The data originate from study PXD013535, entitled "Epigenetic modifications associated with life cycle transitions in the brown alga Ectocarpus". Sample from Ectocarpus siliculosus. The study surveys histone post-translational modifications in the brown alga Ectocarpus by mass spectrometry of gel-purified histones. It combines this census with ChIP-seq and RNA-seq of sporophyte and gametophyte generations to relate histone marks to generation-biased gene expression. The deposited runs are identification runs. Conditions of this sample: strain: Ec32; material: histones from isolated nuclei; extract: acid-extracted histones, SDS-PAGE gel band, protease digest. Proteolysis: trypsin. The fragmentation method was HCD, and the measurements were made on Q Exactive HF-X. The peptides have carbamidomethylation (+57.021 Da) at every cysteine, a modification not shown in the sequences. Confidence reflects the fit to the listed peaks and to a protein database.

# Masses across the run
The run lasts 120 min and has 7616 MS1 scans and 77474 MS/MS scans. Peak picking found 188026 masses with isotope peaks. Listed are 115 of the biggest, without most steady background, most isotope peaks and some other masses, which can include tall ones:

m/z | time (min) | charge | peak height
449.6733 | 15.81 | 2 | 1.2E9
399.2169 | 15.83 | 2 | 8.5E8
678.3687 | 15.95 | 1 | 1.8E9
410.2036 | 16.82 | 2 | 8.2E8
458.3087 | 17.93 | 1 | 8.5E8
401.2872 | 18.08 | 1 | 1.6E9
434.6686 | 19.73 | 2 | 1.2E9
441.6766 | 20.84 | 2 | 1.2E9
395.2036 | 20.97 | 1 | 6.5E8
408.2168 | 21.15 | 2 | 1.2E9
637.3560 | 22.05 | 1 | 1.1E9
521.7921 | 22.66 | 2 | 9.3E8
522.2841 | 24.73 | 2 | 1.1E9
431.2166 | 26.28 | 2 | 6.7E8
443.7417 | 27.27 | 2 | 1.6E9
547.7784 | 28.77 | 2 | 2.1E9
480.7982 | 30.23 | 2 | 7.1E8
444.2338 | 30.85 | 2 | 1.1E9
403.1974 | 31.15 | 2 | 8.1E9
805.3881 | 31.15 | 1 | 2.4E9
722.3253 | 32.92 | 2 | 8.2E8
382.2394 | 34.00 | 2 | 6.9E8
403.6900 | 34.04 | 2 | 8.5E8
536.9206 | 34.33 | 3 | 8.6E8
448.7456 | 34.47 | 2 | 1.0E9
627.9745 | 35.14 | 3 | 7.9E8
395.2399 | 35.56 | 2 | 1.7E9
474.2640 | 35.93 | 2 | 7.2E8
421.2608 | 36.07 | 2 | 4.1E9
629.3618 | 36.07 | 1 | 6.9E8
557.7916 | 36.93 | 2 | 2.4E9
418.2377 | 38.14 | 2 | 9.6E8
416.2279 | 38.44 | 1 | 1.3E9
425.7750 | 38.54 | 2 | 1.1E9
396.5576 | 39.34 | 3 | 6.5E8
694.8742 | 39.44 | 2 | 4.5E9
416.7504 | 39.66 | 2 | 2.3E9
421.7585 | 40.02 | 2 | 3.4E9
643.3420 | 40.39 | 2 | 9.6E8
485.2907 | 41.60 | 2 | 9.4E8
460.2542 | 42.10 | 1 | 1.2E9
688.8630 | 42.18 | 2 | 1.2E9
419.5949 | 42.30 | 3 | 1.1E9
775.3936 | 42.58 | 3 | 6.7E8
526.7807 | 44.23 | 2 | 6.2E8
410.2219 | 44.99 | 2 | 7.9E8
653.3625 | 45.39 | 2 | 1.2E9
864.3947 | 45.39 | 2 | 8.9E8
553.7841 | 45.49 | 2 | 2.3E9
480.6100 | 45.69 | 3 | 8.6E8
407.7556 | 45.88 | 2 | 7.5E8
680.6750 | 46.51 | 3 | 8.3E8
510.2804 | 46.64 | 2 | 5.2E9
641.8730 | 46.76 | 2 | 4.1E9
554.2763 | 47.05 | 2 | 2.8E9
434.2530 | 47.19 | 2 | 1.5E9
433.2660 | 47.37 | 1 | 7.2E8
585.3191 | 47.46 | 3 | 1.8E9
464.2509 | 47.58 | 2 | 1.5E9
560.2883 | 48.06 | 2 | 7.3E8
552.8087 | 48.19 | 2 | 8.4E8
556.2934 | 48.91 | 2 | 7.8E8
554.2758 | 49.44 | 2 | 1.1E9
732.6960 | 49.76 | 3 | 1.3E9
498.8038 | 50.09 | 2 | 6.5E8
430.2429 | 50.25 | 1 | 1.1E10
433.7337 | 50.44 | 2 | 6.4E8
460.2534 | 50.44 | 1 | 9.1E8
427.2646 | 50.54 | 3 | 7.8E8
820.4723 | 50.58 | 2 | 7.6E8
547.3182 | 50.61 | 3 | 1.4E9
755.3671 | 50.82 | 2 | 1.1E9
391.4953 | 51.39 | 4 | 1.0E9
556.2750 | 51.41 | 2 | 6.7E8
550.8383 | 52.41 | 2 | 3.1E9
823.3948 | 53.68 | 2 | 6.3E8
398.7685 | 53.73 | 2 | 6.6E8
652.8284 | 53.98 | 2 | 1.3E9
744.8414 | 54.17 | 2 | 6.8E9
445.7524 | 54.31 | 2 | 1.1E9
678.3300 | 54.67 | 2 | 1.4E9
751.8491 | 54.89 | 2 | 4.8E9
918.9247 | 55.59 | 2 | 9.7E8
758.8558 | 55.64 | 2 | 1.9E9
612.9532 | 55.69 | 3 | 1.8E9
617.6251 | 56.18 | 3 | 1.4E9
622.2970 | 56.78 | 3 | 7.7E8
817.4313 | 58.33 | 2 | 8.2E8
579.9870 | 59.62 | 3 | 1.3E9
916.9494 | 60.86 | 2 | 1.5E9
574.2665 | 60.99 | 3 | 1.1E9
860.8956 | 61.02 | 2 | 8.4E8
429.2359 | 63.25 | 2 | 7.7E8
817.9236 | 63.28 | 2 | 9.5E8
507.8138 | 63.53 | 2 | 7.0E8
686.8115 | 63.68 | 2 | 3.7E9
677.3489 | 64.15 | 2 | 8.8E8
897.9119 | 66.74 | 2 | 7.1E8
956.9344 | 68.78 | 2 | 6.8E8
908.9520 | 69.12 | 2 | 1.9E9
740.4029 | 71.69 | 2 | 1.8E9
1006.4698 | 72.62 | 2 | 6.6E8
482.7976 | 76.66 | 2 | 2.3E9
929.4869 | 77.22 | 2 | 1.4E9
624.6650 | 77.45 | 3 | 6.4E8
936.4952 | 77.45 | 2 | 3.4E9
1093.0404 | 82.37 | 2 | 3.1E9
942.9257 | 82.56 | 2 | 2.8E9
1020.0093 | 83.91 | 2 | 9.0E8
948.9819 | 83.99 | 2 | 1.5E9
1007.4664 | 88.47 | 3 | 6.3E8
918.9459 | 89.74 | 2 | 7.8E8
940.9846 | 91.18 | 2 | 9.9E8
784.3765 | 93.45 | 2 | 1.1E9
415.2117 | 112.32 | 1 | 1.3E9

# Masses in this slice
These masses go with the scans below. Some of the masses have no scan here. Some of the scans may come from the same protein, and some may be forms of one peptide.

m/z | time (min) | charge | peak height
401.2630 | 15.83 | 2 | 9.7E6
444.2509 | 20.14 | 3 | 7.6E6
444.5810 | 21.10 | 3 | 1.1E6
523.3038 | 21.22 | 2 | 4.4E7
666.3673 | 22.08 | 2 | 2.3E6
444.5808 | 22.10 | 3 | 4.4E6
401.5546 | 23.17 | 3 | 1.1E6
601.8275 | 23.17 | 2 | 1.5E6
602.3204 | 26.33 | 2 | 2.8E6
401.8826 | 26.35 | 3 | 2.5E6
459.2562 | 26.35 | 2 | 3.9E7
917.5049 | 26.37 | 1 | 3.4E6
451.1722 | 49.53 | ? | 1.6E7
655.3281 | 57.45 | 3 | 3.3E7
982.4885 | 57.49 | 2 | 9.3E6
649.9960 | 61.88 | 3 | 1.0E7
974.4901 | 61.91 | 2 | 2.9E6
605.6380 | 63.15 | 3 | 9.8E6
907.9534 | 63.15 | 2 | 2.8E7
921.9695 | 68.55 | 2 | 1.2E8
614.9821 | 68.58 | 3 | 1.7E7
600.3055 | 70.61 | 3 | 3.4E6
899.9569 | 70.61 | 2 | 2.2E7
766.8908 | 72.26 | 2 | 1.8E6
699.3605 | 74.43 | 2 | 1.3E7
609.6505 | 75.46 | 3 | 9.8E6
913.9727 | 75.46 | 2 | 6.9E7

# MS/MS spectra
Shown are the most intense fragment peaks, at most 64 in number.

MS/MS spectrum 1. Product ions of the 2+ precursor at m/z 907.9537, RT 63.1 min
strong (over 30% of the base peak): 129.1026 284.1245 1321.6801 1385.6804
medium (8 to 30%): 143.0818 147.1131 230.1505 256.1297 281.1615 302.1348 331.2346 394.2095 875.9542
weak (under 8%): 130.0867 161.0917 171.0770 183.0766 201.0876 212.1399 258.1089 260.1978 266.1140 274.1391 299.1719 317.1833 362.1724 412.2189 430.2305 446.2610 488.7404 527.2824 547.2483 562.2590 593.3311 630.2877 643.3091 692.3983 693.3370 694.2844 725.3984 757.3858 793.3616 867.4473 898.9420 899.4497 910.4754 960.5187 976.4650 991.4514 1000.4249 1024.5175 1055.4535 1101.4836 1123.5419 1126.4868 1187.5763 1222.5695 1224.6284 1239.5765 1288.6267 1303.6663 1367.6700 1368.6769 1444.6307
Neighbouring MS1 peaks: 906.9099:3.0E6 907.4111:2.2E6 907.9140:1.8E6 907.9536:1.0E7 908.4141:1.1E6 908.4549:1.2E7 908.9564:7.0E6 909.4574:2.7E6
Rank 1: [Acetyl]-ASTKPTYNAM[Oxidation]VFDAIK
Estimated confidence: 0.99
Peak assignments:
y1: 147.1131
y2: 260.1978
y3: 331.2346
y4: 446.2610
y5: 593.3311
y6: 692.3983
y8: 910.4754
y9: 1024.5175
y10: 1187.5763
y11: 1288.6267
y12: 1385.6804
y12(2+): 693.3370
y13(2+): 757.3858
b2: 201.0876
b3: 302.1348
b4: 430.2305
b5: 527.2824
b9: 976.4650
b9(2+): 488.7404
b10(2+): 562.2590
b11: 1222.5695
y1-H2O: 129.1026
y1-NH3: 130.0867
y9-CH4SO: 960.5187
y11-CH4SO: 1224.6284
y12-CH4SO: 1321.6801
y12-H2O: 1367.6700
b2-H2O: 183.0766
b3-H2O: 284.1245
b4-H2O: 412.2189
a3: 274.1391
p-CH4SO(2+): 875.9542
p-H2O(2+): 898.9420
p-NH3(2+): 899.4497
int. TK-H2O: 212.1399
int. TK: 230.1505
int. STK-H2O: 299.1719
int. STK: 317.1833
int. PTY: 362.1724
int. PTYNA: 547.2483
int. PTYNAM[Oxidation]: 694.2844
y12-H2O M+1: 1368.6769

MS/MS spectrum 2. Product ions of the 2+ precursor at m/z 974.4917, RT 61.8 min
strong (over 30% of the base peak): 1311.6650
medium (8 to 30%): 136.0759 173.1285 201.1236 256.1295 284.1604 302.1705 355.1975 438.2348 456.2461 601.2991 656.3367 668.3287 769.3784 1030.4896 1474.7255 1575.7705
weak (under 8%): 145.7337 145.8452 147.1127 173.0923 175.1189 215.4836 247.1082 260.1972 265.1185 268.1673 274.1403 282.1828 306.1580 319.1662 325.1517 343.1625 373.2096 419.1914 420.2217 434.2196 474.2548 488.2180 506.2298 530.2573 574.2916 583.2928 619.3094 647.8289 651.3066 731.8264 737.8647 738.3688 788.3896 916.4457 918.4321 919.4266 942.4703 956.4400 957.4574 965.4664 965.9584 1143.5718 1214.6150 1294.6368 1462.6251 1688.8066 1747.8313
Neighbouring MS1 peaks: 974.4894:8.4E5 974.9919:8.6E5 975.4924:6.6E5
Rank 1: SITATYPALNFTPHQMR
Estimated confidence: 0.99
Peak assignments:
y1: 175.1189
y2: 306.1580
y3: 434.2196
y5: 668.3287
y6: 769.3784
y7: 916.4457
y8: 1030.4896
y9: 1143.5718
y10: 1214.6150
y11: 1311.6650
y11(2+): 656.3367
y12: 1474.7255
y12(2+): 737.8647
y13: 1575.7705
y13(2+): 788.3896
b2: 201.1236
b3: 302.1705
b4: 373.2096
b5: 474.2548
y5-NH3: 651.3066
y11-NH3: 1294.6368
y11-NH3(2+): 647.8289
b3-H2O: 284.1604
b4-H2O: 355.1975
b5-H2O: 456.2461
b6-H2O: 619.3094
a2: 173.1285
int. TA: 173.0923
int. TY-H2O: 247.1082
int. TAT-H2O: 256.1295
int. TY: 265.1185
int. TAT: 274.1403
int. PAL: 282.1828
imm. Y: 136.0759
y12(2+) M+1: 738.3688

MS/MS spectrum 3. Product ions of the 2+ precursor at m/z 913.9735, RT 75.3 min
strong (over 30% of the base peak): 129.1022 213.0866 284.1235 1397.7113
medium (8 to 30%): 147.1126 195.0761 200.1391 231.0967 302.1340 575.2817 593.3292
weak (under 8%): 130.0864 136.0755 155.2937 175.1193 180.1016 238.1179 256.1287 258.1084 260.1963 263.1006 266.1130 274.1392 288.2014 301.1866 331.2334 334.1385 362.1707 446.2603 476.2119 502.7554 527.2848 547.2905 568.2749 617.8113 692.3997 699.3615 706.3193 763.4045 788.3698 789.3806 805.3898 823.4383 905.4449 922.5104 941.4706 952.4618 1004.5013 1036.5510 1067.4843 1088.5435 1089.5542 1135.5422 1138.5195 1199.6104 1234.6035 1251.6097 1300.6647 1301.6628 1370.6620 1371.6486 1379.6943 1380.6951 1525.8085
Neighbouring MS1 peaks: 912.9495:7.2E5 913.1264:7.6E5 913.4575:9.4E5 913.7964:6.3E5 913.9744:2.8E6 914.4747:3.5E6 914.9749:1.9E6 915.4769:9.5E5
Rank 1: [Acetyl]-STAKPTYNVMVFDAIK
Estimated confidence: 0.99
Peak assignments:
y1: 147.1126
y2: 260.1963
y3: 331.2334
y4: 446.2603
y5: 593.3292
y6: 692.3997
y7: 823.4383
y8: 922.5104
y9: 1036.5510
y10: 1199.6104
y11: 1300.6647
y12: 1397.7113
y12(2+): 699.3615
y13: 1525.8085
y13(2+): 763.4045
b2: 231.0967
b3: 302.1340
b5: 527.2848
b9: 1004.5013
b9(2+): 502.7554
b10: 1135.5422
b10(2+): 568.2749
b11: 1234.6035
b11(2+): 617.8113
y1-H2O: 129.1022
y1-NH3: 130.0864
y12-H2O: 1379.6943
y12-NH3: 1380.6951
b2-H2O: 213.0866
b3-H2O: 284.1235
a3: 274.1392
int. AK: 200.1391
int. FD: 263.1006
int. TAK: 301.1866
int. FDA: 334.1385
int. PTY: 362.1707
int. PTYN: 476.2119
int. PTYNV: 575.2817
int. PTYNVM: 706.3193
imm. Y: 136.0755
y11 M+1: 1301.6628

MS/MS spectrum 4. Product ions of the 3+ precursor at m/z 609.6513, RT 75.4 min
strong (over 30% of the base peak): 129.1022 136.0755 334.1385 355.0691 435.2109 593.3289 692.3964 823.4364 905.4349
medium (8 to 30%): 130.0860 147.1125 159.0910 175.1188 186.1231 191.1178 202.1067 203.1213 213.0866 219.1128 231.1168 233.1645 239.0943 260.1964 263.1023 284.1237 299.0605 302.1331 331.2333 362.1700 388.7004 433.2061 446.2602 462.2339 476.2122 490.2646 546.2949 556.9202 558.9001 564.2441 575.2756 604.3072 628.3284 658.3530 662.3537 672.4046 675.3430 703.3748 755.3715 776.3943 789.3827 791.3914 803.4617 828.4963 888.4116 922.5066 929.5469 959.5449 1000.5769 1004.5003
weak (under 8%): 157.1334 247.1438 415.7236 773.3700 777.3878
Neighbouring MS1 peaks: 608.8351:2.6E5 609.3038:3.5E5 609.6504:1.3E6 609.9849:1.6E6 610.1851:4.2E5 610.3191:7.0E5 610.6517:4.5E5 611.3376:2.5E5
The same neutral mass as scan 3, at another charge and at about the same time. The peaks in common include scan 3's y1, y2, y3, y4, y5, y6, y7 and y8.
Rank 1: [Acetyl]-STAKPTYNVMVFDAIK
Estimated confidence: 0.99
Peak assignments:
y1: 147.1125
y2: 260.1964
y3: 331.2333
y4: 446.2602
y5: 593.3289
y6: 692.3964
y7: 823.4364
y8: 922.5066
b3: 302.1331
b6: 628.3284
b7: 791.3914
b8: 905.4349
b9: 1004.5003
y1-H2O: 129.1022
y1-NH3: 130.0860
b2-H2O: 213.0866
b3-H2O: 284.1237
b8-NH3: 888.4116
int. VM-CO: 203.1213
int. VM: 231.1168
int. VF: 247.1438
int. FD: 263.1023
int. FDA: 334.1385
int. PTY: 362.1700
int. VFDA: 433.2061
int. PTYN: 476.2122
int. KPTY: 490.2646
imm. Y: 136.0755

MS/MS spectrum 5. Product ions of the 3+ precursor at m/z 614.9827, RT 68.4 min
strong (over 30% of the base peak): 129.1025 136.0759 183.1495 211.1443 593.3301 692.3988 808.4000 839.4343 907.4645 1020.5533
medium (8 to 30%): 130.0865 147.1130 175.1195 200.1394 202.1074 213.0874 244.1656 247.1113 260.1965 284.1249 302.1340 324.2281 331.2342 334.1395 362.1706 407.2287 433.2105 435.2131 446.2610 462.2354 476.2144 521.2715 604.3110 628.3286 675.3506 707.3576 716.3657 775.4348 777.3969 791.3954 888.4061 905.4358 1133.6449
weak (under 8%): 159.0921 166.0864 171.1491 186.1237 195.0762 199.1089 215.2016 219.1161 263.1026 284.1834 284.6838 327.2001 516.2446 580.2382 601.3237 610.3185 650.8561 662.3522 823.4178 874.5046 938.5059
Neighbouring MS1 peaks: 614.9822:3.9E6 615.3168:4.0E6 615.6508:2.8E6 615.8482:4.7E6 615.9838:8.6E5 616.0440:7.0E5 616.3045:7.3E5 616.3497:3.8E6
Compared with scan 3, this peptide measures about 15.99 Da heavier. The peaks in common include that scan's b3, y1, y2, y3, y4, y5 and y6. Moved by the same mass, divided by the ion's charge: scan 3's y7 to 839.4343, y8 to 938.5059, y12(2+) to 707.3576.
Rank 1: [Acetyl]-STAKPTYNVM[Oxidation]VFDAIK
Estimated confidence: 0.99
Peak assignments:
y1: 147.1130
y2: 260.1965
y3: 331.2342
y4: 446.2610
y5: 593.3301
y6: 692.3988
y7: 839.4343
y8: 938.5059
y12(2+): 707.3576
b3: 302.1340
b6: 628.3286
b7: 791.3954
b8: 905.4358
y1-H2O: 129.1025
y1-NH3: 130.0865
y7-CH4SO: 775.4348
y8-CH4SO: 874.5046
b2-H2O: 213.0874
b3-H2O: 284.1249
b6-H2O: 610.3185
b8-NH3: 888.4061
int. KPT: 327.2001
int. FDA: 334.1395
int. PTY: 362.1706
int. VFDA: 433.2105
int. PTYN: 476.2144
imm. Y: 136.0759

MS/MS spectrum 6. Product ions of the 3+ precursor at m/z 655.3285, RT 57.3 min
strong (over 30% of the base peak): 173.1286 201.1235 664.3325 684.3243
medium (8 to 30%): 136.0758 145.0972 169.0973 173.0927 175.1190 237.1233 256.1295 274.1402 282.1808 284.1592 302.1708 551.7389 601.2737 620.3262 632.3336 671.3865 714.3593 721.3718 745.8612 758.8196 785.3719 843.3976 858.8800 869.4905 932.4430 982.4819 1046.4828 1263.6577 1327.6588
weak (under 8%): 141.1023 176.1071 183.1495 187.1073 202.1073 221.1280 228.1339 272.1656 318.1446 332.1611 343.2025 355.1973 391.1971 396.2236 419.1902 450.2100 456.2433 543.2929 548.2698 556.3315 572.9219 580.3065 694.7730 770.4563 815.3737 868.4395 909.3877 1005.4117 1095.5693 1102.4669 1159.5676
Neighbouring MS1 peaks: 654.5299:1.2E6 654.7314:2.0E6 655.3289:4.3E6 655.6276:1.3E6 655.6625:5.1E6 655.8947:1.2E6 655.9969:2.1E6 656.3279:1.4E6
Against scan 2, this peptide measures about 15.99 Da heavier. The peaks in common include that scan's b2, b3 and y1. Moved by the same mass: that scan's y3 to 450.2100, y5 to 684.3243, y6 to 785.3719, y7 to 932.4430, y8 to 1046.4828.
Rank 1: SITATYPALNFTPHQM[Oxidation]R
Estimated confidence: 0.99
Peak assignments:
y1: 175.1190
y3: 450.2100
y5: 684.3243
y6: 785.3719
y7: 932.4430
y8: 1046.4828
y9: 1159.5676
y11: 1327.6588
y11(2+): 664.3325
y12(2+): 745.8612
b2: 201.1235
b3: 302.1708
y5-CH4SO: 620.3262
y6-CH4SO: 721.3718
y7-CH4SO: 868.4395
y9-CH4SO: 1095.5693
y11-CH4SO: 1263.6577
y11-CH4SO(2+): 632.3336
b3-H2O: 284.1592
b4-H2O: 355.1973
b5-H2O: 456.2433
a2: 173.1286
p(2+): 982.4819
int. PA-CO: 141.1023
int. TA-CO: 145.0972
int. PA: 169.0973
int. TA: 173.0927
int. LN: 228.1339
int. TAT-H2O: 256.1295
int. TAT: 274.1402
int. PAL: 282.1808
int. YPA: 332.1611
int. PALN: 396.2236
int. PALNF: 543.2929
imm. Y: 136.0758

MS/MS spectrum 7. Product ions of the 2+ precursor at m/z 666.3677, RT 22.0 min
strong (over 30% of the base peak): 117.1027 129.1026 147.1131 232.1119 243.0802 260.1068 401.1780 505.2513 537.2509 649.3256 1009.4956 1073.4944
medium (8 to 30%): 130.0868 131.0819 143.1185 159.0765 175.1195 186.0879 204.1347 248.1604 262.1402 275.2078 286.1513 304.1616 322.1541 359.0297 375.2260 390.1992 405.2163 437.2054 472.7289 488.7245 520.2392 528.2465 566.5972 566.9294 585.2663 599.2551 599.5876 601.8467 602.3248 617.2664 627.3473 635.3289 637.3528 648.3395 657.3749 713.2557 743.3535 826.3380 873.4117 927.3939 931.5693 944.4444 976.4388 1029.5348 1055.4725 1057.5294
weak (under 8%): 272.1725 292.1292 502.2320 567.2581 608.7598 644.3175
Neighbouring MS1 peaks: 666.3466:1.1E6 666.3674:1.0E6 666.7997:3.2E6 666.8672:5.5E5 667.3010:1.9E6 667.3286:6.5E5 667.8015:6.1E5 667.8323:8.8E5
Rank 1: ERN[Deamidated]GSSIQAIKK
Estimated confidence: 0.99
Peak assignments:
y1: 147.1131
y2: 275.2078
y11(2+): 601.8467
b2: 286.1513
b3: 401.1780
b8: 873.4117
b8(2+): 437.2054
b9: 944.4444
b9(2+): 472.7289
b10: 1057.5294
y1-H2O: 129.1026
y1-NH3: 130.0868
a10: 1029.5348

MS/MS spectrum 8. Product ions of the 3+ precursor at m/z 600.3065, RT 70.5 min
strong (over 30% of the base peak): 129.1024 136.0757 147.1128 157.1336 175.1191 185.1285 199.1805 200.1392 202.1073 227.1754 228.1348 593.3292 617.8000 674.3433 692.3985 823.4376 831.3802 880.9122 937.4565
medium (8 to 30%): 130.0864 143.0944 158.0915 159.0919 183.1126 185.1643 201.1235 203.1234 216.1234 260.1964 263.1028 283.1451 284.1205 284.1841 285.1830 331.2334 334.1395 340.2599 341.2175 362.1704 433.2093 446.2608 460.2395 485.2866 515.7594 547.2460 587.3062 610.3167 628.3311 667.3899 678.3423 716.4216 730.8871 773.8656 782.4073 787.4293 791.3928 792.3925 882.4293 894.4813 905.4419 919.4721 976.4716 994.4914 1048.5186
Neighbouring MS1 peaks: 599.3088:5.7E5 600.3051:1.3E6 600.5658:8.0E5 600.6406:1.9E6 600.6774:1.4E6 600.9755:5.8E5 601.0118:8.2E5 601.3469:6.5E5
Relative to scan 1, this peptide measures about 16.00 Da lighter. Shared peaks include scan 1's b9, y1, y2, y3, y4, y5 and y6. Moved by the same mass: that scan's y8 to 894.4813.
Rank 1: [Acetyl]-ASTKPTYNAMVFDAIK
Estimated confidence: 0.99
Peak assignments:
y1: 147.1128
y2: 260.1964
y3: 331.2334
y4: 446.2608
y5: 593.3292
y6: 692.3985
y7: 823.4376
y8: 894.4813
b6: 628.3311
b7: 791.3928
b8: 905.4419
b9: 976.4716
y1-H2O: 129.1024
y1-NH3: 130.0864
b3-H2O: 284.1205
b6-H2O: 610.3167
int. FDA: 334.1395
int. PTY: 362.1704
int. VFDA: 433.2093
imm. Y: 136.0757
Apparently also in the isolation window: LLLILWEHDHEIIR, charge 3, m/z 600.68; its peaks: y1 175.1191, b2 227.1754, b3 340.2599, y5 667.3899, y7 919.4721, y8 1048.5186

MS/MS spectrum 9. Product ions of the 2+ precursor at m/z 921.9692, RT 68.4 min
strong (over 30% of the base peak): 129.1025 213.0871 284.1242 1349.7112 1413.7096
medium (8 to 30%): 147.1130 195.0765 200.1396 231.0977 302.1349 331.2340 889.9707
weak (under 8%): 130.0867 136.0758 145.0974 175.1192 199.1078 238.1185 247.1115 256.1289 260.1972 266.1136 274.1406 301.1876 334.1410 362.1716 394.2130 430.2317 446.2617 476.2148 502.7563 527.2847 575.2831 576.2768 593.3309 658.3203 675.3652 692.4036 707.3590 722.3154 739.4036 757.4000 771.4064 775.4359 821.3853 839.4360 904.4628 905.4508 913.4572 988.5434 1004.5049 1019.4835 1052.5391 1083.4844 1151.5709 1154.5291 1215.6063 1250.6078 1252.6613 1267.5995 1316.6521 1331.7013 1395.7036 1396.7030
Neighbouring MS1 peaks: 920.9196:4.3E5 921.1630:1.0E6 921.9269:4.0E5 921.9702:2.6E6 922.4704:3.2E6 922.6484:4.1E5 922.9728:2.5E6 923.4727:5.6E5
Same neutral mass as scan 5, in a different charge state and at about the same time. The peaks in common include that scan's y1, y2, y3, y4, y5, y6, y7 and y12(2+).
Rank 1: [Acetyl]-STAKPTYNVM[Oxidation]VFDAIK
Estimated confidence: 0.99
Peak assignments:
y1: 147.1130
y2: 260.1972
y3: 331.2340
y4: 446.2617
y5: 593.3309
y6: 692.4036
y7: 839.4360
y9: 1052.5391
y10: 1215.6063
y11: 1316.6521
y12: 1413.7096
y12(2+): 707.3590
y13(2+): 771.4064
b2: 231.0977
b3: 302.1349
b4: 430.2317
b5: 527.2847
b9: 1004.5049
b9(2+): 502.7563
b10(2+): 576.2768
b11: 1250.6078
y1-H2O: 129.1025
y1-NH3: 130.0867
y6-NH3: 675.3652
y7-CH4SO: 775.4359
y9-CH4SO: 988.5434
y11-CH4SO: 1252.6613
y12-CH4SO: 1349.7112
y12-H2O: 1395.7036
y13-CH4SO(2+): 739.4036
b2-H2O: 213.0871
b3-H2O: 284.1242
a3: 274.1406
p-CH4SO(2+): 889.9707
p-NH3(2+): 913.4572
int. PT: 199.1078
int. AK: 200.1396
int. VM[Oxidation]: 247.1115
int. TAK: 301.1876
int. FDA: 334.1410
int. PTY: 362.1716
int. PTYN: 476.2148
int. PTYNV: 575.2831
int. PTYNVM[Oxidation]: 722.3154
imm. Y: 136.0758
y12-H2O M+1: 1396.7030

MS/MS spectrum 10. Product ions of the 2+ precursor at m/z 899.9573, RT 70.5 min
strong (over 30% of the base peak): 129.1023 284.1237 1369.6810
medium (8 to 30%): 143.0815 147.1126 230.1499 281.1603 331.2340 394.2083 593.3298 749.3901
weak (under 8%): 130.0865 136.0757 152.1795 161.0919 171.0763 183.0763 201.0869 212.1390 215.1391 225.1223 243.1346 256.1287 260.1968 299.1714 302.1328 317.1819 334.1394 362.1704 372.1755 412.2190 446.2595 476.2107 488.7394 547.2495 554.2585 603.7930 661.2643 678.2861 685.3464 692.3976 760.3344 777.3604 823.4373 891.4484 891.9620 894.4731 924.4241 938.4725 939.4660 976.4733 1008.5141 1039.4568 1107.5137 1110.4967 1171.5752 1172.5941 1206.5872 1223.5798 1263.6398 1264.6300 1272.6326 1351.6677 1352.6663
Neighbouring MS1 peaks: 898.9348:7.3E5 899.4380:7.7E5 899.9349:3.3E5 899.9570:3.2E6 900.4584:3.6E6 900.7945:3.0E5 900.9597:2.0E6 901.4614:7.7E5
The same neutral mass as scan 8, in a different charge state and at about the same time. Recurring here: that scan's y1, y2, y3, y4, y5, y6, y7 and y8.
Rank 1: [Acetyl]-ASTKPTYNAMVFDAIK
Estimated confidence: 0.99
Peak assignments:
y1: 147.1126
y2: 260.1968
y3: 331.2340
y4: 446.2595
y5: 593.3298
y6: 692.3976
y7: 823.4373
y8: 894.4731
y9: 1008.5141
y10: 1171.5752
y11: 1272.6326
y12: 1369.6810
y12(2+): 685.3464
y13(2+): 749.3901
b2: 201.0869
b3: 302.1328
b9: 976.4733
b9(2+): 488.7394
b10: 1107.5137
b10(2+): 554.2585
b11: 1206.5872
b11(2+): 603.7930
y1-H2O: 129.1023
y1-NH3: 130.0865
y12-H2O: 1351.6677
y12-NH3: 1352.6663
b2-H2O: 183.0763
b3-H2O: 284.1237
b4-H2O: 412.2190
p-NH3(2+): 891.4484
int. TK-H2O: 212.1390
int. TK: 230.1499
int. STK-H2O: 299.1714
int. STK: 317.1819
int. FDA: 334.1394
int. PTY: 362.1704
int. PTYN: 476.2107
int. PTYNA: 547.2495
int. PTYNAM: 678.2861
imm. Y: 136.0757

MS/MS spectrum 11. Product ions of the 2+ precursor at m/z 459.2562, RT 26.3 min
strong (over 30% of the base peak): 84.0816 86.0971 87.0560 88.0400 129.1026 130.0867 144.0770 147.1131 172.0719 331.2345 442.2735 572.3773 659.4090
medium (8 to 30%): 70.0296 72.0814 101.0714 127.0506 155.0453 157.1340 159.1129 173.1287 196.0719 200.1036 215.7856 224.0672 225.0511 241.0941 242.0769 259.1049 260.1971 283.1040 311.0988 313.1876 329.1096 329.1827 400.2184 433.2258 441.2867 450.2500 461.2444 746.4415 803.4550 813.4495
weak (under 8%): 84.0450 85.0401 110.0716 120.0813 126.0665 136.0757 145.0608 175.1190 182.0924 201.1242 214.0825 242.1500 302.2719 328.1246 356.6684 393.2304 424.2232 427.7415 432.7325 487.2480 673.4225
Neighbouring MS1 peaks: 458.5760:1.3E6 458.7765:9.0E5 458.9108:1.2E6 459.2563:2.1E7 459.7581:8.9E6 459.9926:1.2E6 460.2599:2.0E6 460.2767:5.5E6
Rank 1: NGSSIQAIK
Estimated confidence: 0.99
Peak assignments:
y1: 147.1131
y2: 260.1971
y3: 331.2345
y5: 572.3773
y6: 659.4090
y7: 746.4415
b2: 172.0719
b3: 259.1049
y1-H2O: 129.1026
y1-NH3: 130.0867
y8-H2O(2+): 393.2304
b2-NH3: 155.0453
b3-H2O: 241.0941
b3-NH3: 242.0769
b4-H2O: 328.1246
b4-NH3: 329.1096
a1: 87.0560
a2: 144.0770
p-H2O(2+): 450.2500
int. GS-H2O: 127.0506
int. GS: 145.0608
int. SI-CO: 173.1287
int. QA: 200.1036
int. SI: 201.1242
int. IQ: 242.1500
int. IQA: 313.1876
int. SIQ: 329.1827
int. SIQA: 400.2184
imm. Q-NH3: 84.0450
imm. K-NH3: 84.0816
imm. L/I: 86.0971
imm. Q: 101.0714

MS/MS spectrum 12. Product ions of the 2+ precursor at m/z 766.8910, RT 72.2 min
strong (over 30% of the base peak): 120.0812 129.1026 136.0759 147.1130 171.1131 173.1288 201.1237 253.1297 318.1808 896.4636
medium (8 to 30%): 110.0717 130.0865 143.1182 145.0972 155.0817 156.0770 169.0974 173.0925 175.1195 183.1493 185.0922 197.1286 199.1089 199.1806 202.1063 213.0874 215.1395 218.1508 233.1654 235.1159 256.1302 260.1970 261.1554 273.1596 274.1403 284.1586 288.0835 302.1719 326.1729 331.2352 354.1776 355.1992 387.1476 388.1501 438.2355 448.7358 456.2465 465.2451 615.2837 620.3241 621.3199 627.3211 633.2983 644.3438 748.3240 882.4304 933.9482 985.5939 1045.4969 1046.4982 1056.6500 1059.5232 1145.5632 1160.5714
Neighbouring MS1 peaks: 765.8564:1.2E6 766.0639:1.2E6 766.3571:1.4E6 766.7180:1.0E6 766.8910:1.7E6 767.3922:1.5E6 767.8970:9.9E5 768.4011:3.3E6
Against scan 2, the neutral mass is about 415.20 Da lighter. Shared peaks include scan 2's b2 and b3. Shifted by that mass, divided by the ion's charge: scan 2's y5 to 253.1297 (y2 here), y6 to 354.1776 (y3 here), y8 to 615.2837 (y5 here), y11 to 896.4636 (y8 here), y11(2+) to 448.7358 (y8(2+) here).
Rank 1: SITATYPALNFTPH
Estimated confidence: 0.99
Peak assignments:
y1: 156.0770
y2: 253.1297
y3: 354.1776
y5: 615.2837
y8: 896.4636
y8(2+): 448.7358
y9: 1059.5232
y10: 1160.5714
b2: 201.1237
b3: 302.1719
b3-H2O: 284.1586
b4-H2O: 355.1992
b5-H2O: 456.2465
a2: 173.1288
int. TAT-H2O: 256.1302
int. TAT: 274.1403
int. PALNFT: 644.3438
imm. H: 110.0717
imm. F: 120.0812
imm. Y: 136.0759

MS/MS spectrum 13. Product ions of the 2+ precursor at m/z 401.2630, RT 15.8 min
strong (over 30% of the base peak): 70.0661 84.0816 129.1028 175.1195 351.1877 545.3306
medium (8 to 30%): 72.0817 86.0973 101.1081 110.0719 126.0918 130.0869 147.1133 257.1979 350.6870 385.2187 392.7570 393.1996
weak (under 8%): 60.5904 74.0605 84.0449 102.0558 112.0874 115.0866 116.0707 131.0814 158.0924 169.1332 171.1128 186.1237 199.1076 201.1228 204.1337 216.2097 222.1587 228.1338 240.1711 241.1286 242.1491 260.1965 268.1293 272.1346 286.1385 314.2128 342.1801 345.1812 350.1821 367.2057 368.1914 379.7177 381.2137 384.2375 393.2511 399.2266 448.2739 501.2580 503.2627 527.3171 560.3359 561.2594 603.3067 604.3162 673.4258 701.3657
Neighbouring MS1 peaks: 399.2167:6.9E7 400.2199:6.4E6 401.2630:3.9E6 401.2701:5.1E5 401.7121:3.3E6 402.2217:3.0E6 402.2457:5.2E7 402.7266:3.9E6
Rank 1: KKPSTLK
Estimated confidence: 0.99
Peak assignments:
y1: 147.1133
y2: 260.1965
y4: 448.2739
y5: 545.3306
y6: 673.4258
b2: 257.1979
y1-H2O: 129.1028
y1-NH3: 130.0869
y5-H2O: 527.3171
b2-NH3: 240.1711
a1: 101.1081
int. PST-H2O: 268.1293
int. PST: 286.1385
int. PSTL: 399.2266
imm. P: 70.0661
imm. T: 74.0605
imm. K-NH3: 84.0816
imm. L/I: 86.0973

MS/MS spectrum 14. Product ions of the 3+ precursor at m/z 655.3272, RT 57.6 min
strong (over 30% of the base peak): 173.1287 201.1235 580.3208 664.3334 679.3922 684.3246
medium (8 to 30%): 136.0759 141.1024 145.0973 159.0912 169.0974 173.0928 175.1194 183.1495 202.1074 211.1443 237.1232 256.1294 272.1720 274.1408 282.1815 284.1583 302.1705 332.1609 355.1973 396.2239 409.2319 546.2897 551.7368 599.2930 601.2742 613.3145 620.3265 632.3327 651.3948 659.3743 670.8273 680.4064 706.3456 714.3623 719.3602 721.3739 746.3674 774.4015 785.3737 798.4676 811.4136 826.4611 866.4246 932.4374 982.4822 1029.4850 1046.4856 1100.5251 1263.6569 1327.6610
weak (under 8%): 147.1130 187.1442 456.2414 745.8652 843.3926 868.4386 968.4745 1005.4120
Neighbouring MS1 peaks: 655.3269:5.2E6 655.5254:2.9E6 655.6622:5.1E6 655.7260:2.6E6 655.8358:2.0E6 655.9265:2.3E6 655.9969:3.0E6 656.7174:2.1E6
The same precursor as scan 6 and at about the same time. Shared peaks include scan 6's y1, y5, y6, y7, y8, y11, y11(2+) and y12(2+).
Rank 1: SITATYPALNFTPHQM[Oxidation]R
Estimated confidence: 0.99
Peak assignments:
y1: 175.1194
y5: 684.3246
y6: 785.3737
y7: 932.4374
y8: 1046.4856
y11: 1327.6610
y11(2+): 664.3334
y12(2+): 745.8652
b2: 201.1235
b3: 302.1705
y5-CH4SO: 620.3265
y6-CH4SO: 721.3739
y7-CH4SO: 868.4386
y8-CH4SO: 982.4822
y11-CH4SO: 1263.6569
y11-CH4SO(2+): 632.3327
b3-H2O: 284.1583
b4-H2O: 355.1973
b5-H2O: 456.2414
a2: 173.1287
int. TAT-H2O: 256.1294
int. TAT: 274.1408
int. YPA: 332.1609
int. PALN: 396.2239
imm. Y: 136.0759
y12(2+) M+1: 746.3674
Apparently also in the isolation window: IPAYFASVEGEK, charge 2, m/z 655.84; its peaks: y1 147.1130, b2 211.1443, b3 282.1815, y7 719.3602, y8 866.4246, y9 1029.4850, y10 1100.5251

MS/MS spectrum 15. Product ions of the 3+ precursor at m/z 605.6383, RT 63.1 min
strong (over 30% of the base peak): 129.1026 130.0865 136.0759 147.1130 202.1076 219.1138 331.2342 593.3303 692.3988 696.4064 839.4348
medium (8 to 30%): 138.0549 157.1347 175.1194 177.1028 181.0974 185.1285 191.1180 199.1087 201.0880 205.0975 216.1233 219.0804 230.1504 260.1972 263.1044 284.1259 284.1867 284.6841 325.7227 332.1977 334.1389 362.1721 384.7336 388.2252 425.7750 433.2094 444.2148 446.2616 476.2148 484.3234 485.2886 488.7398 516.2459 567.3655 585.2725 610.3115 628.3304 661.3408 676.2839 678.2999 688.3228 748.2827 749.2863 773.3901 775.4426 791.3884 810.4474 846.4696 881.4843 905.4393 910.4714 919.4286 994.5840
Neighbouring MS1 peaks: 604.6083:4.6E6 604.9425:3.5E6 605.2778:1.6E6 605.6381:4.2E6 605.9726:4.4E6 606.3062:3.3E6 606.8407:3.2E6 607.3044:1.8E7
Same neutral mass as scan 1, in a different charge state and at about the same time. Shared peaks include scan 1's b9(2+), y1, y2, y3, y4, y5, y6 and y8.
Rank 1: [Acetyl]-ASTKPTYNAM[Oxidation]VFDAIK
Estimated confidence: 0.99
Peak assignments:
y1: 147.1130
y2: 260.1972
y3: 331.2342
y4: 446.2616
y5: 593.3303
y6: 692.3988
y7: 839.4348
y8: 910.4714
b2: 201.0880
b6: 628.3304
b7: 791.3884
b8: 905.4393
b9(2+): 488.7398
y1-H2O: 129.1026
y1-NH3: 130.0865
y8-CH4SO: 846.4696
b3-H2O: 284.1259
b7-H2O: 773.3901
b8-H2O(2+): 444.2148
int. AI-CO: 157.1347
int. PT-H2O: 181.0974
int. AI: 185.1285
int. PT: 199.1087
int. AM[Oxidation]: 219.0804
int. TK: 230.1504
int. FD: 263.1044
int. FDA: 334.1389
int. PTY: 362.1721
int. VFDA: 433.2094
int. PTYN: 476.2148
imm. Y: 136.0759

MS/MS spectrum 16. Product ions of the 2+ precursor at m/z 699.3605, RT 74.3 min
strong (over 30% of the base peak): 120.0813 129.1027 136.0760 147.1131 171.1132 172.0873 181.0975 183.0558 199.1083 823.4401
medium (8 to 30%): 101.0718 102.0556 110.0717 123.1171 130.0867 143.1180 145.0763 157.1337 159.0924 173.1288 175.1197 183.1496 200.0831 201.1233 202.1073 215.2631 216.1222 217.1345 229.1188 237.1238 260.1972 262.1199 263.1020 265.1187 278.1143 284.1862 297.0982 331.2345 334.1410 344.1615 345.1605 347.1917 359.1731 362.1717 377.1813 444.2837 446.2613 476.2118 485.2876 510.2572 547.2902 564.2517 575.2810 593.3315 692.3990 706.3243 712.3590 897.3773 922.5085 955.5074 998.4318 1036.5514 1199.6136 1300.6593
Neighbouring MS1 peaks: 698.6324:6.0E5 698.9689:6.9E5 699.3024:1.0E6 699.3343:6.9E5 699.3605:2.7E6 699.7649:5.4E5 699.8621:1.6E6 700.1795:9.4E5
Compared with scan 4, this peptide measures about 429.23 Da lighter. The peaks in common include scan 4's y1, y2, y3, y4, y5, y6, y7 and y8. Shifted by that mass: that scan's b6 to 199.1083 (b2 here), b7 to 362.1717 (b3 here), b8 to 476.2118 (b4 here), b9 to 575.2810 (b5 here).
Rank 1: PTYNVMVFDAIK
Estimated confidence: 0.99
Peak assignments:
y1: 147.1131
y2: 260.1972
y3: 331.2345
y4: 446.2613
y5: 593.3315
y6: 692.3990
y7: 823.4401
y8: 922.5085
y9: 1036.5514
y10: 1199.6136
y11: 1300.6593
b2: 199.1083
b3: 362.1717
b4: 476.2118
b5: 575.2810
b6: 706.3243
y1-H2O: 129.1027
y1-NH3: 130.0867
b2-H2O: 181.0975
b3-H2O: 344.1615
a2: 171.1132
a5: 547.2902
int. TY-CO: 237.1238
int. FD: 263.1020
int. TY: 265.1187
int. YN: 278.1143
int. FDA: 334.1410
int. NVM: 345.1605
int. YNV: 377.1813
imm. F: 120.0813
imm. Y: 136.0760

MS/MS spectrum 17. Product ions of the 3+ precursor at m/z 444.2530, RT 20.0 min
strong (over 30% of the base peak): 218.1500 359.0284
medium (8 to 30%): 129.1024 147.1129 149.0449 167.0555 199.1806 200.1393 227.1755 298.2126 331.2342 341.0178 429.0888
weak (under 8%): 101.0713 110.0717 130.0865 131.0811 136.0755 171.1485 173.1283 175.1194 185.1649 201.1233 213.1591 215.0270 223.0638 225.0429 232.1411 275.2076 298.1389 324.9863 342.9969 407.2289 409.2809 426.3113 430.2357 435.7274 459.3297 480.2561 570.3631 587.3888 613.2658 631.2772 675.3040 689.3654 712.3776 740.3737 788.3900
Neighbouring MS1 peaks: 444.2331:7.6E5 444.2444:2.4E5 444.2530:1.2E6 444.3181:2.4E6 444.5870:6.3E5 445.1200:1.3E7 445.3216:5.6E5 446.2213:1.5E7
Rank 1: ERNGSSIQAIKK
Estimated confidence: 0.90
Peak assignments:
y1: 147.1129
y2: 275.2076
y4: 459.3297
y5: 587.3888
b6: 631.2772
y1-H2O: 129.1024
y1-NH3: 130.0865
y5-NH3: 570.3631
b6-H2O: 613.2658
imm. Q: 101.0713

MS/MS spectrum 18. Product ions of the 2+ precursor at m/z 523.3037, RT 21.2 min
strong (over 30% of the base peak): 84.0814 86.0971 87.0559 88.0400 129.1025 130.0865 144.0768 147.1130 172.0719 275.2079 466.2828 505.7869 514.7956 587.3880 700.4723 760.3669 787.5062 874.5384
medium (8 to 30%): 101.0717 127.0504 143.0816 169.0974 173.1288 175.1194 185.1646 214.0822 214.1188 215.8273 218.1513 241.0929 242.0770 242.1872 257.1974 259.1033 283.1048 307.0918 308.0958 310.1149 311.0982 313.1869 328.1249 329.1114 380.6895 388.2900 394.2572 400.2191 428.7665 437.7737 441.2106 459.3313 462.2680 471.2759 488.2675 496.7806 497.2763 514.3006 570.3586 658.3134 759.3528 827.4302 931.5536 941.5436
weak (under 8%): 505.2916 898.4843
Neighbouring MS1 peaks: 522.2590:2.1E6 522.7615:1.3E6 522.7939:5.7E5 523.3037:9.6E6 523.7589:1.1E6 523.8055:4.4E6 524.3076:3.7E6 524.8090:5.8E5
Compared with scan 11, the neutral mass is about 128.10 Da heavier. Recurring here: that scan's b2, b3 and y1. Moved by the same mass: scan 11's y2 to 388.2900 (y3 here), y3 to 459.3313 (y4 here), y5 to 700.4723 (y6 here), y6 to 787.5062 (y7 here), y7 to 874.5384 (y8 here).
Rank 1: NGSSIQAIKK
Estimated confidence: 0.99
Peak assignments:
y1: 147.1130
y2: 275.2079
y3: 388.2900
y4: 459.3313
y5: 587.3880
y6: 700.4723
y7: 787.5062
y7(2+): 394.2572
y8: 874.5384
y8(2+): 437.7737
y9: 931.5536
y9(2+): 466.2828
b2: 172.0719
b3: 259.1033
b7: 658.3134
y1-H2O: 129.1025
y1-NH3: 130.0865
y2-H2O: 257.1974
y5-NH3: 570.3586
y8-H2O(2+): 428.7665
b3-H2O: 241.0929
b3-NH3: 242.0770
b4-H2O: 328.1249
b4-NH3: 329.1114
b5-H2O: 441.2106
a1: 87.0559
a2: 144.0768
p-H2O(2+): 514.3006
p-NH3(2+): 514.7956
int. IK: 242.1872
int. IQA: 313.1869
int. SIQA: 400.2191
imm. K-NH3: 84.0814
imm. L/I: 86.0971
imm. Q: 101.0717

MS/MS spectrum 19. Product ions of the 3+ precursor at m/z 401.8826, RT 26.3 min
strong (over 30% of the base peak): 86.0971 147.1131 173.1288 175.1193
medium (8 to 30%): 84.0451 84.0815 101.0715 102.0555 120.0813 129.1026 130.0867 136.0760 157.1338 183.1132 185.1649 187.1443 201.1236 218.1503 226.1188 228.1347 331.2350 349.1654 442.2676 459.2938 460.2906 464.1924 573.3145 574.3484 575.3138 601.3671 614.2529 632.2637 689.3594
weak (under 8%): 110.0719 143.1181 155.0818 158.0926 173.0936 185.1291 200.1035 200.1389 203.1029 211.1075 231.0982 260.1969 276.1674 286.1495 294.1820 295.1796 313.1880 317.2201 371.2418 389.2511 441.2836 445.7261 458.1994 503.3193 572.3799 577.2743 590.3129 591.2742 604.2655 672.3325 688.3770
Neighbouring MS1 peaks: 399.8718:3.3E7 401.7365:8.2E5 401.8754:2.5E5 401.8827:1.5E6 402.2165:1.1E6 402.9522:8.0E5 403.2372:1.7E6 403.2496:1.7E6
Relative to scan 11, this peptide measures about 286.13 Da heavier. Shared peaks include scan 11's y1, y2, y3 and y5. Moved by the same mass: that scan's b2 to 458.1994 (b4 here).
Rank 1: ERN[Deamidated]GSSIQAIK
Estimated confidence: 0.95
Peak assignments:
y1: 147.1131
y2: 260.1969
y3: 331.2350
y4: 459.2938
y5: 572.3799
b2: 286.1495
b4: 458.1994
b6: 632.2637
y1-H2O: 129.1026
y1-NH3: 130.0867
y4-H2O: 441.2836
y4-NH3: 442.2676
b6-H2O: 614.2529
a1: 102.0555
a6: 604.2655
int. IQA: 313.1880
imm. E-H2O: 84.0451
imm. K-NH3: 84.0815
imm. L/I: 86.0971
imm. Q: 101.0715

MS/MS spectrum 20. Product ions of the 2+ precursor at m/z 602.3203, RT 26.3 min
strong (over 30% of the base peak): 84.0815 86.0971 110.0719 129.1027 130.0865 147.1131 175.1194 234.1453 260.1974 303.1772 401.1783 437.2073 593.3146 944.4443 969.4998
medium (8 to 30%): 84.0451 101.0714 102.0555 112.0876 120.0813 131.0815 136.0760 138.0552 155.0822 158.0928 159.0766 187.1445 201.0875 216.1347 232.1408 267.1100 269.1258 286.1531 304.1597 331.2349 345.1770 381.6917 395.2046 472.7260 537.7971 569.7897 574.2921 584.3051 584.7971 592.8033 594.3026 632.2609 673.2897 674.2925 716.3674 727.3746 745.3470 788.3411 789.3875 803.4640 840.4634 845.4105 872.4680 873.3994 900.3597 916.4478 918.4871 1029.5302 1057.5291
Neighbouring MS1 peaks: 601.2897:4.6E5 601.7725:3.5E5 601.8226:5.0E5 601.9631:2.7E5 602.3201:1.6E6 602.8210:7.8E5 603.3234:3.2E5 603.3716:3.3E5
The same neutral mass as scan 19, in a different charge state and at about the same time. Recurring here: scan 19's b2, b6, y1, y2 and y3.
Rank 1: ERN[Deamidated]GSSIQAIK
Estimated confidence: 0.99
Peak assignments:
y1: 147.1131
y2: 260.1974
y3: 331.2349
y8: 803.4640
y9: 918.4871
y10(2+): 537.7971
b2: 286.1531
b3: 401.1783
b6: 632.2609
b7: 745.3470
b8: 873.3994
b8(2+): 437.2073
b9: 944.4443
b9(2+): 472.7260
b10: 1057.5291
y1-H2O: 129.1027
y1-NH3: 130.0865
b2-NH3: 269.1258
a1: 102.0555
a8: 845.4105
a9: 916.4478
a10: 1029.5302
p-H2O(2+): 593.3146
int. GSSI: 345.1770
imm. E-H2O: 84.0451
imm. K-NH3: 84.0815
imm. L/I: 86.0971
imm. Q: 101.0714
imm. R-NH3: 112.0876

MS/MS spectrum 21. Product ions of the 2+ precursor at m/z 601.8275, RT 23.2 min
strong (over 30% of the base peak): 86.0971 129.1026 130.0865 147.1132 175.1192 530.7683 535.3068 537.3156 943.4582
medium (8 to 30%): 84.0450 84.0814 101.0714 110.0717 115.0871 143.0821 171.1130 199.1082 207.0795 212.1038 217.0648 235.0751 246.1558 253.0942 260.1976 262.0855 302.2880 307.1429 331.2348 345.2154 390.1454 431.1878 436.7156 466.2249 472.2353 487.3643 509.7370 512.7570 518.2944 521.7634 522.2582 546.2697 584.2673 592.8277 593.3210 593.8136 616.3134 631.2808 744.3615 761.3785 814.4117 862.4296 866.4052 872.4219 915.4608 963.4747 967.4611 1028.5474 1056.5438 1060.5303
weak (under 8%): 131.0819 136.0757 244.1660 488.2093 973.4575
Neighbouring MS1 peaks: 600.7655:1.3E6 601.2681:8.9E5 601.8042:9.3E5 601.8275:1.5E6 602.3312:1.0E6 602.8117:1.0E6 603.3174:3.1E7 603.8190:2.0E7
Compared with scan 19, this peptide measures about 0.99 Da lighter. Recurring here: scan 19's y1, y2 and y3. Shifted by that mass: scan 19's b6 to 631.2808.
Rank 1: ERNGSSIQAIK
Estimated confidence: 0.85
Peak assignments:
y1: 147.1132
y2: 260.1976
y3: 331.2348
b6: 631.2808
b7: 744.3615
b8: 872.4219
b8(2+): 436.7156
b9: 943.4582
b9(2+): 472.2353
b10: 1056.5438
y1-H2O: 129.1026
y1-NH3: 130.0865
b6-H2O(2+): 307.1429
a9: 915.4608
a10: 1028.5474
p-H2O(2+): 592.8277
p-NH3(2+): 593.3210
imm. E-H2O: 84.0450
imm. K-NH3: 84.0814
imm. L/I: 86.0971
imm. Q: 101.0714

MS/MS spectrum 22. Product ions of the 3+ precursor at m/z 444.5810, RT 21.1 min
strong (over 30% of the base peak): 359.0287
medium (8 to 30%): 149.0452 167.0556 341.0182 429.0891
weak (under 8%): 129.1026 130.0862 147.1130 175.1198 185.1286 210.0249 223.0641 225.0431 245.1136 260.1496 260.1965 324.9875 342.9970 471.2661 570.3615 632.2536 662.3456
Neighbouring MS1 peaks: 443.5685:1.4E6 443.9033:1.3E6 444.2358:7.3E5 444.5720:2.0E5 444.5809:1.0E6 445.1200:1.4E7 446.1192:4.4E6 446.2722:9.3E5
Rank 1: ERN[Deamidated]GSSIQAIKK
Estimated confidence: 0.50
Peak assignments:
y1: 147.1130
b6: 632.2536
y1-H2O: 129.1026
y1-NH3: 130.0862
y5-NH3: 570.3615

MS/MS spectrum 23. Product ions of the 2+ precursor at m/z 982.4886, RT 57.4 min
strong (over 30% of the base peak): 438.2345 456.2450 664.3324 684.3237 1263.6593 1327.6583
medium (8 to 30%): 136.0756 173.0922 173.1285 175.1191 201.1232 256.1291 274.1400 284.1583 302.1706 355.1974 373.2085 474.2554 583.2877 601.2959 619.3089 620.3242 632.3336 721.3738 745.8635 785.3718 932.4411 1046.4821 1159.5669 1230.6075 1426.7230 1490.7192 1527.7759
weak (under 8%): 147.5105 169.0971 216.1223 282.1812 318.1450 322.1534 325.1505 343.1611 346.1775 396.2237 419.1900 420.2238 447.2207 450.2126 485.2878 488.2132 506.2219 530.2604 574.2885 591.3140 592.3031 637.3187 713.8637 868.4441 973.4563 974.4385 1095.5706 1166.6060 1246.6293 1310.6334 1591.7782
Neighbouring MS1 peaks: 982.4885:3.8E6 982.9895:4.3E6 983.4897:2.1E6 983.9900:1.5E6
Same neutral mass as scan 6, at another charge and at about the same time. Recurring here: scan 6's y5, y6, y7, y8, y9, y11, y11(2+) and y12(2+).
Rank 1: SITATYPALNFTPHQM[Oxidation]R
Estimated confidence: 0.99
Peak assignments:
y1: 175.1191
y2: 322.1534
y3: 450.2126
y5: 684.3237
y6: 785.3718
y7: 932.4411
y8: 1046.4821
y9: 1159.5669
y10: 1230.6075
y11: 1327.6583
y11(2+): 664.3324
y12: 1490.7192
y12(2+): 745.8635
y13: 1591.7782
b2: 201.1232
b3: 302.1706
b4: 373.2085
b5: 474.2554
b6: 637.3187
y5-CH4SO: 620.3242
y6-CH4SO: 721.3738
y7-CH4SO: 868.4441
y9-CH4SO: 1095.5706
y10-CH4SO: 1166.6060
y11-CH4SO: 1263.6593
y11-NH3: 1310.6334
y11-CH4SO(2+): 632.3336
y12-CH4SO: 1426.7230
y12-CH4SO(2+): 713.8637
y13-CH4SO: 1527.7759
b3-H2O: 284.1583
b4-H2O: 355.1974
b5-H2O: 456.2450
b6-H2O: 619.3089
a2: 173.1285
int. PA: 169.0971
int. TA: 173.0922
int. TAT-H2O: 256.1291
int. TAT: 274.1400
int. PAL: 282.1812
int. FTP: 346.1775
int. PALN: 396.2237
imm. Y: 136.0756

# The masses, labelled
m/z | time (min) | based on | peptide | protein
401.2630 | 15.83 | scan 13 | KKPSTLK | a variant or close relative of Histone H1 (D7G189)
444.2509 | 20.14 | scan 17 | ERNGSSIQAIKK | Histone H1 (D7G189)
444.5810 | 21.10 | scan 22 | ERN[Deamidated]GSSIQAIKK (uncertain) | Histone H1 (D7G189), if the peptide is right
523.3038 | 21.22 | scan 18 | NGSSIQAIKK | Histone H1 (D7G189)
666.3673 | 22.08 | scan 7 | ERN[Deamidated]GSSIQAIKK | Histone H1 (D7G189)
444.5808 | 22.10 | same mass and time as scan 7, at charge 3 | ERN[Deamidated]GSSIQAIKK | Histone H1 (D7G189)
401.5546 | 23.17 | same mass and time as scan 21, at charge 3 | ERNGSSIQAIK | Histone H1 (D7G189)
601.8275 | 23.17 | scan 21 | ERNGSSIQAIK | Histone H1 (D7G189)
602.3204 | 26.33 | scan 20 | ERN[Deamidated]GSSIQAIK | Histone H1 (D7G189)
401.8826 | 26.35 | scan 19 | ERN[Deamidated]GSSIQAIK | Histone H1 (D7G189)
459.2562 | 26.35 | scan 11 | NGSSIQAIK | Histone H1 (D7G189)
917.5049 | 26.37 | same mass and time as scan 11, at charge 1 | NGSSIQAIK | Histone H1 (D7G189)
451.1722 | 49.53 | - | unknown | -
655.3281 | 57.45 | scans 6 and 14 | SITATYPALNFTPHQM[Oxidation]R | a variant or close relative of Histone H1 (D7G189)
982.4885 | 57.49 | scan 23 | SITATYPALNFTPHQM[Oxidation]R | a variant or close relative of Histone H1 (D7G189)
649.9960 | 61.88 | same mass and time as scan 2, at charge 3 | SITATYPALNFTPHQMR | a variant or close relative of Histone H1 (D7G189)
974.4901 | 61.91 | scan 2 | SITATYPALNFTPHQMR | a variant or close relative of Histone H1 (D7G189)
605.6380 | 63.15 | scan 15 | [Acetyl]-ASTKPTYNAM[Oxidation]VFDAIK | a variant or close relative of Histone H1 (D7G189)
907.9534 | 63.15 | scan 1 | [Acetyl]-ASTKPTYNAM[Oxidation]VFDAIK | a variant or close relative of Histone H1 (D7G189)
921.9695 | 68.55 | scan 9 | [Acetyl]-STAKPTYNVM[Oxidation]VFDAIK | Histone H1 (D7G189)
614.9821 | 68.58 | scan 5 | [Acetyl]-STAKPTYNVM[Oxidation]VFDAIK | Histone H1 (D7G189)
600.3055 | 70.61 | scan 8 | [Acetyl]-ASTKPTYNAMVFDAIK | a variant or close relative of Histone H1 (D7G189)
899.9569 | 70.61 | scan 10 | [Acetyl]-ASTKPTYNAMVFDAIK | a variant or close relative of Histone H1 (D7G189)
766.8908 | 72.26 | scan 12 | SITATYPALNFTPH | a variant or close relative of Histone H1 (D7G189)
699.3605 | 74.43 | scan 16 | PTYNVMVFDAIK | Histone H1 (D7G189)
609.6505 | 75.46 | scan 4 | [Acetyl]-STAKPTYNVMVFDAIK | Histone H1 (D7G189)
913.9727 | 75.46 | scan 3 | [Acetyl]-STAKPTYNVMVFDAIK | Histone H1 (D7G189)

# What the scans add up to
- Scans 1, 2, 3, 4, 5, 6, 7, 8, 9, 10, 11, 12, 13, 14, 15, 16, 17, 18, 19, 20, 21 and 23: 10 peptides of Histone H1 (Esi_0442_0012, D7G189) or of its close relatives. Scan 22 may belong here too.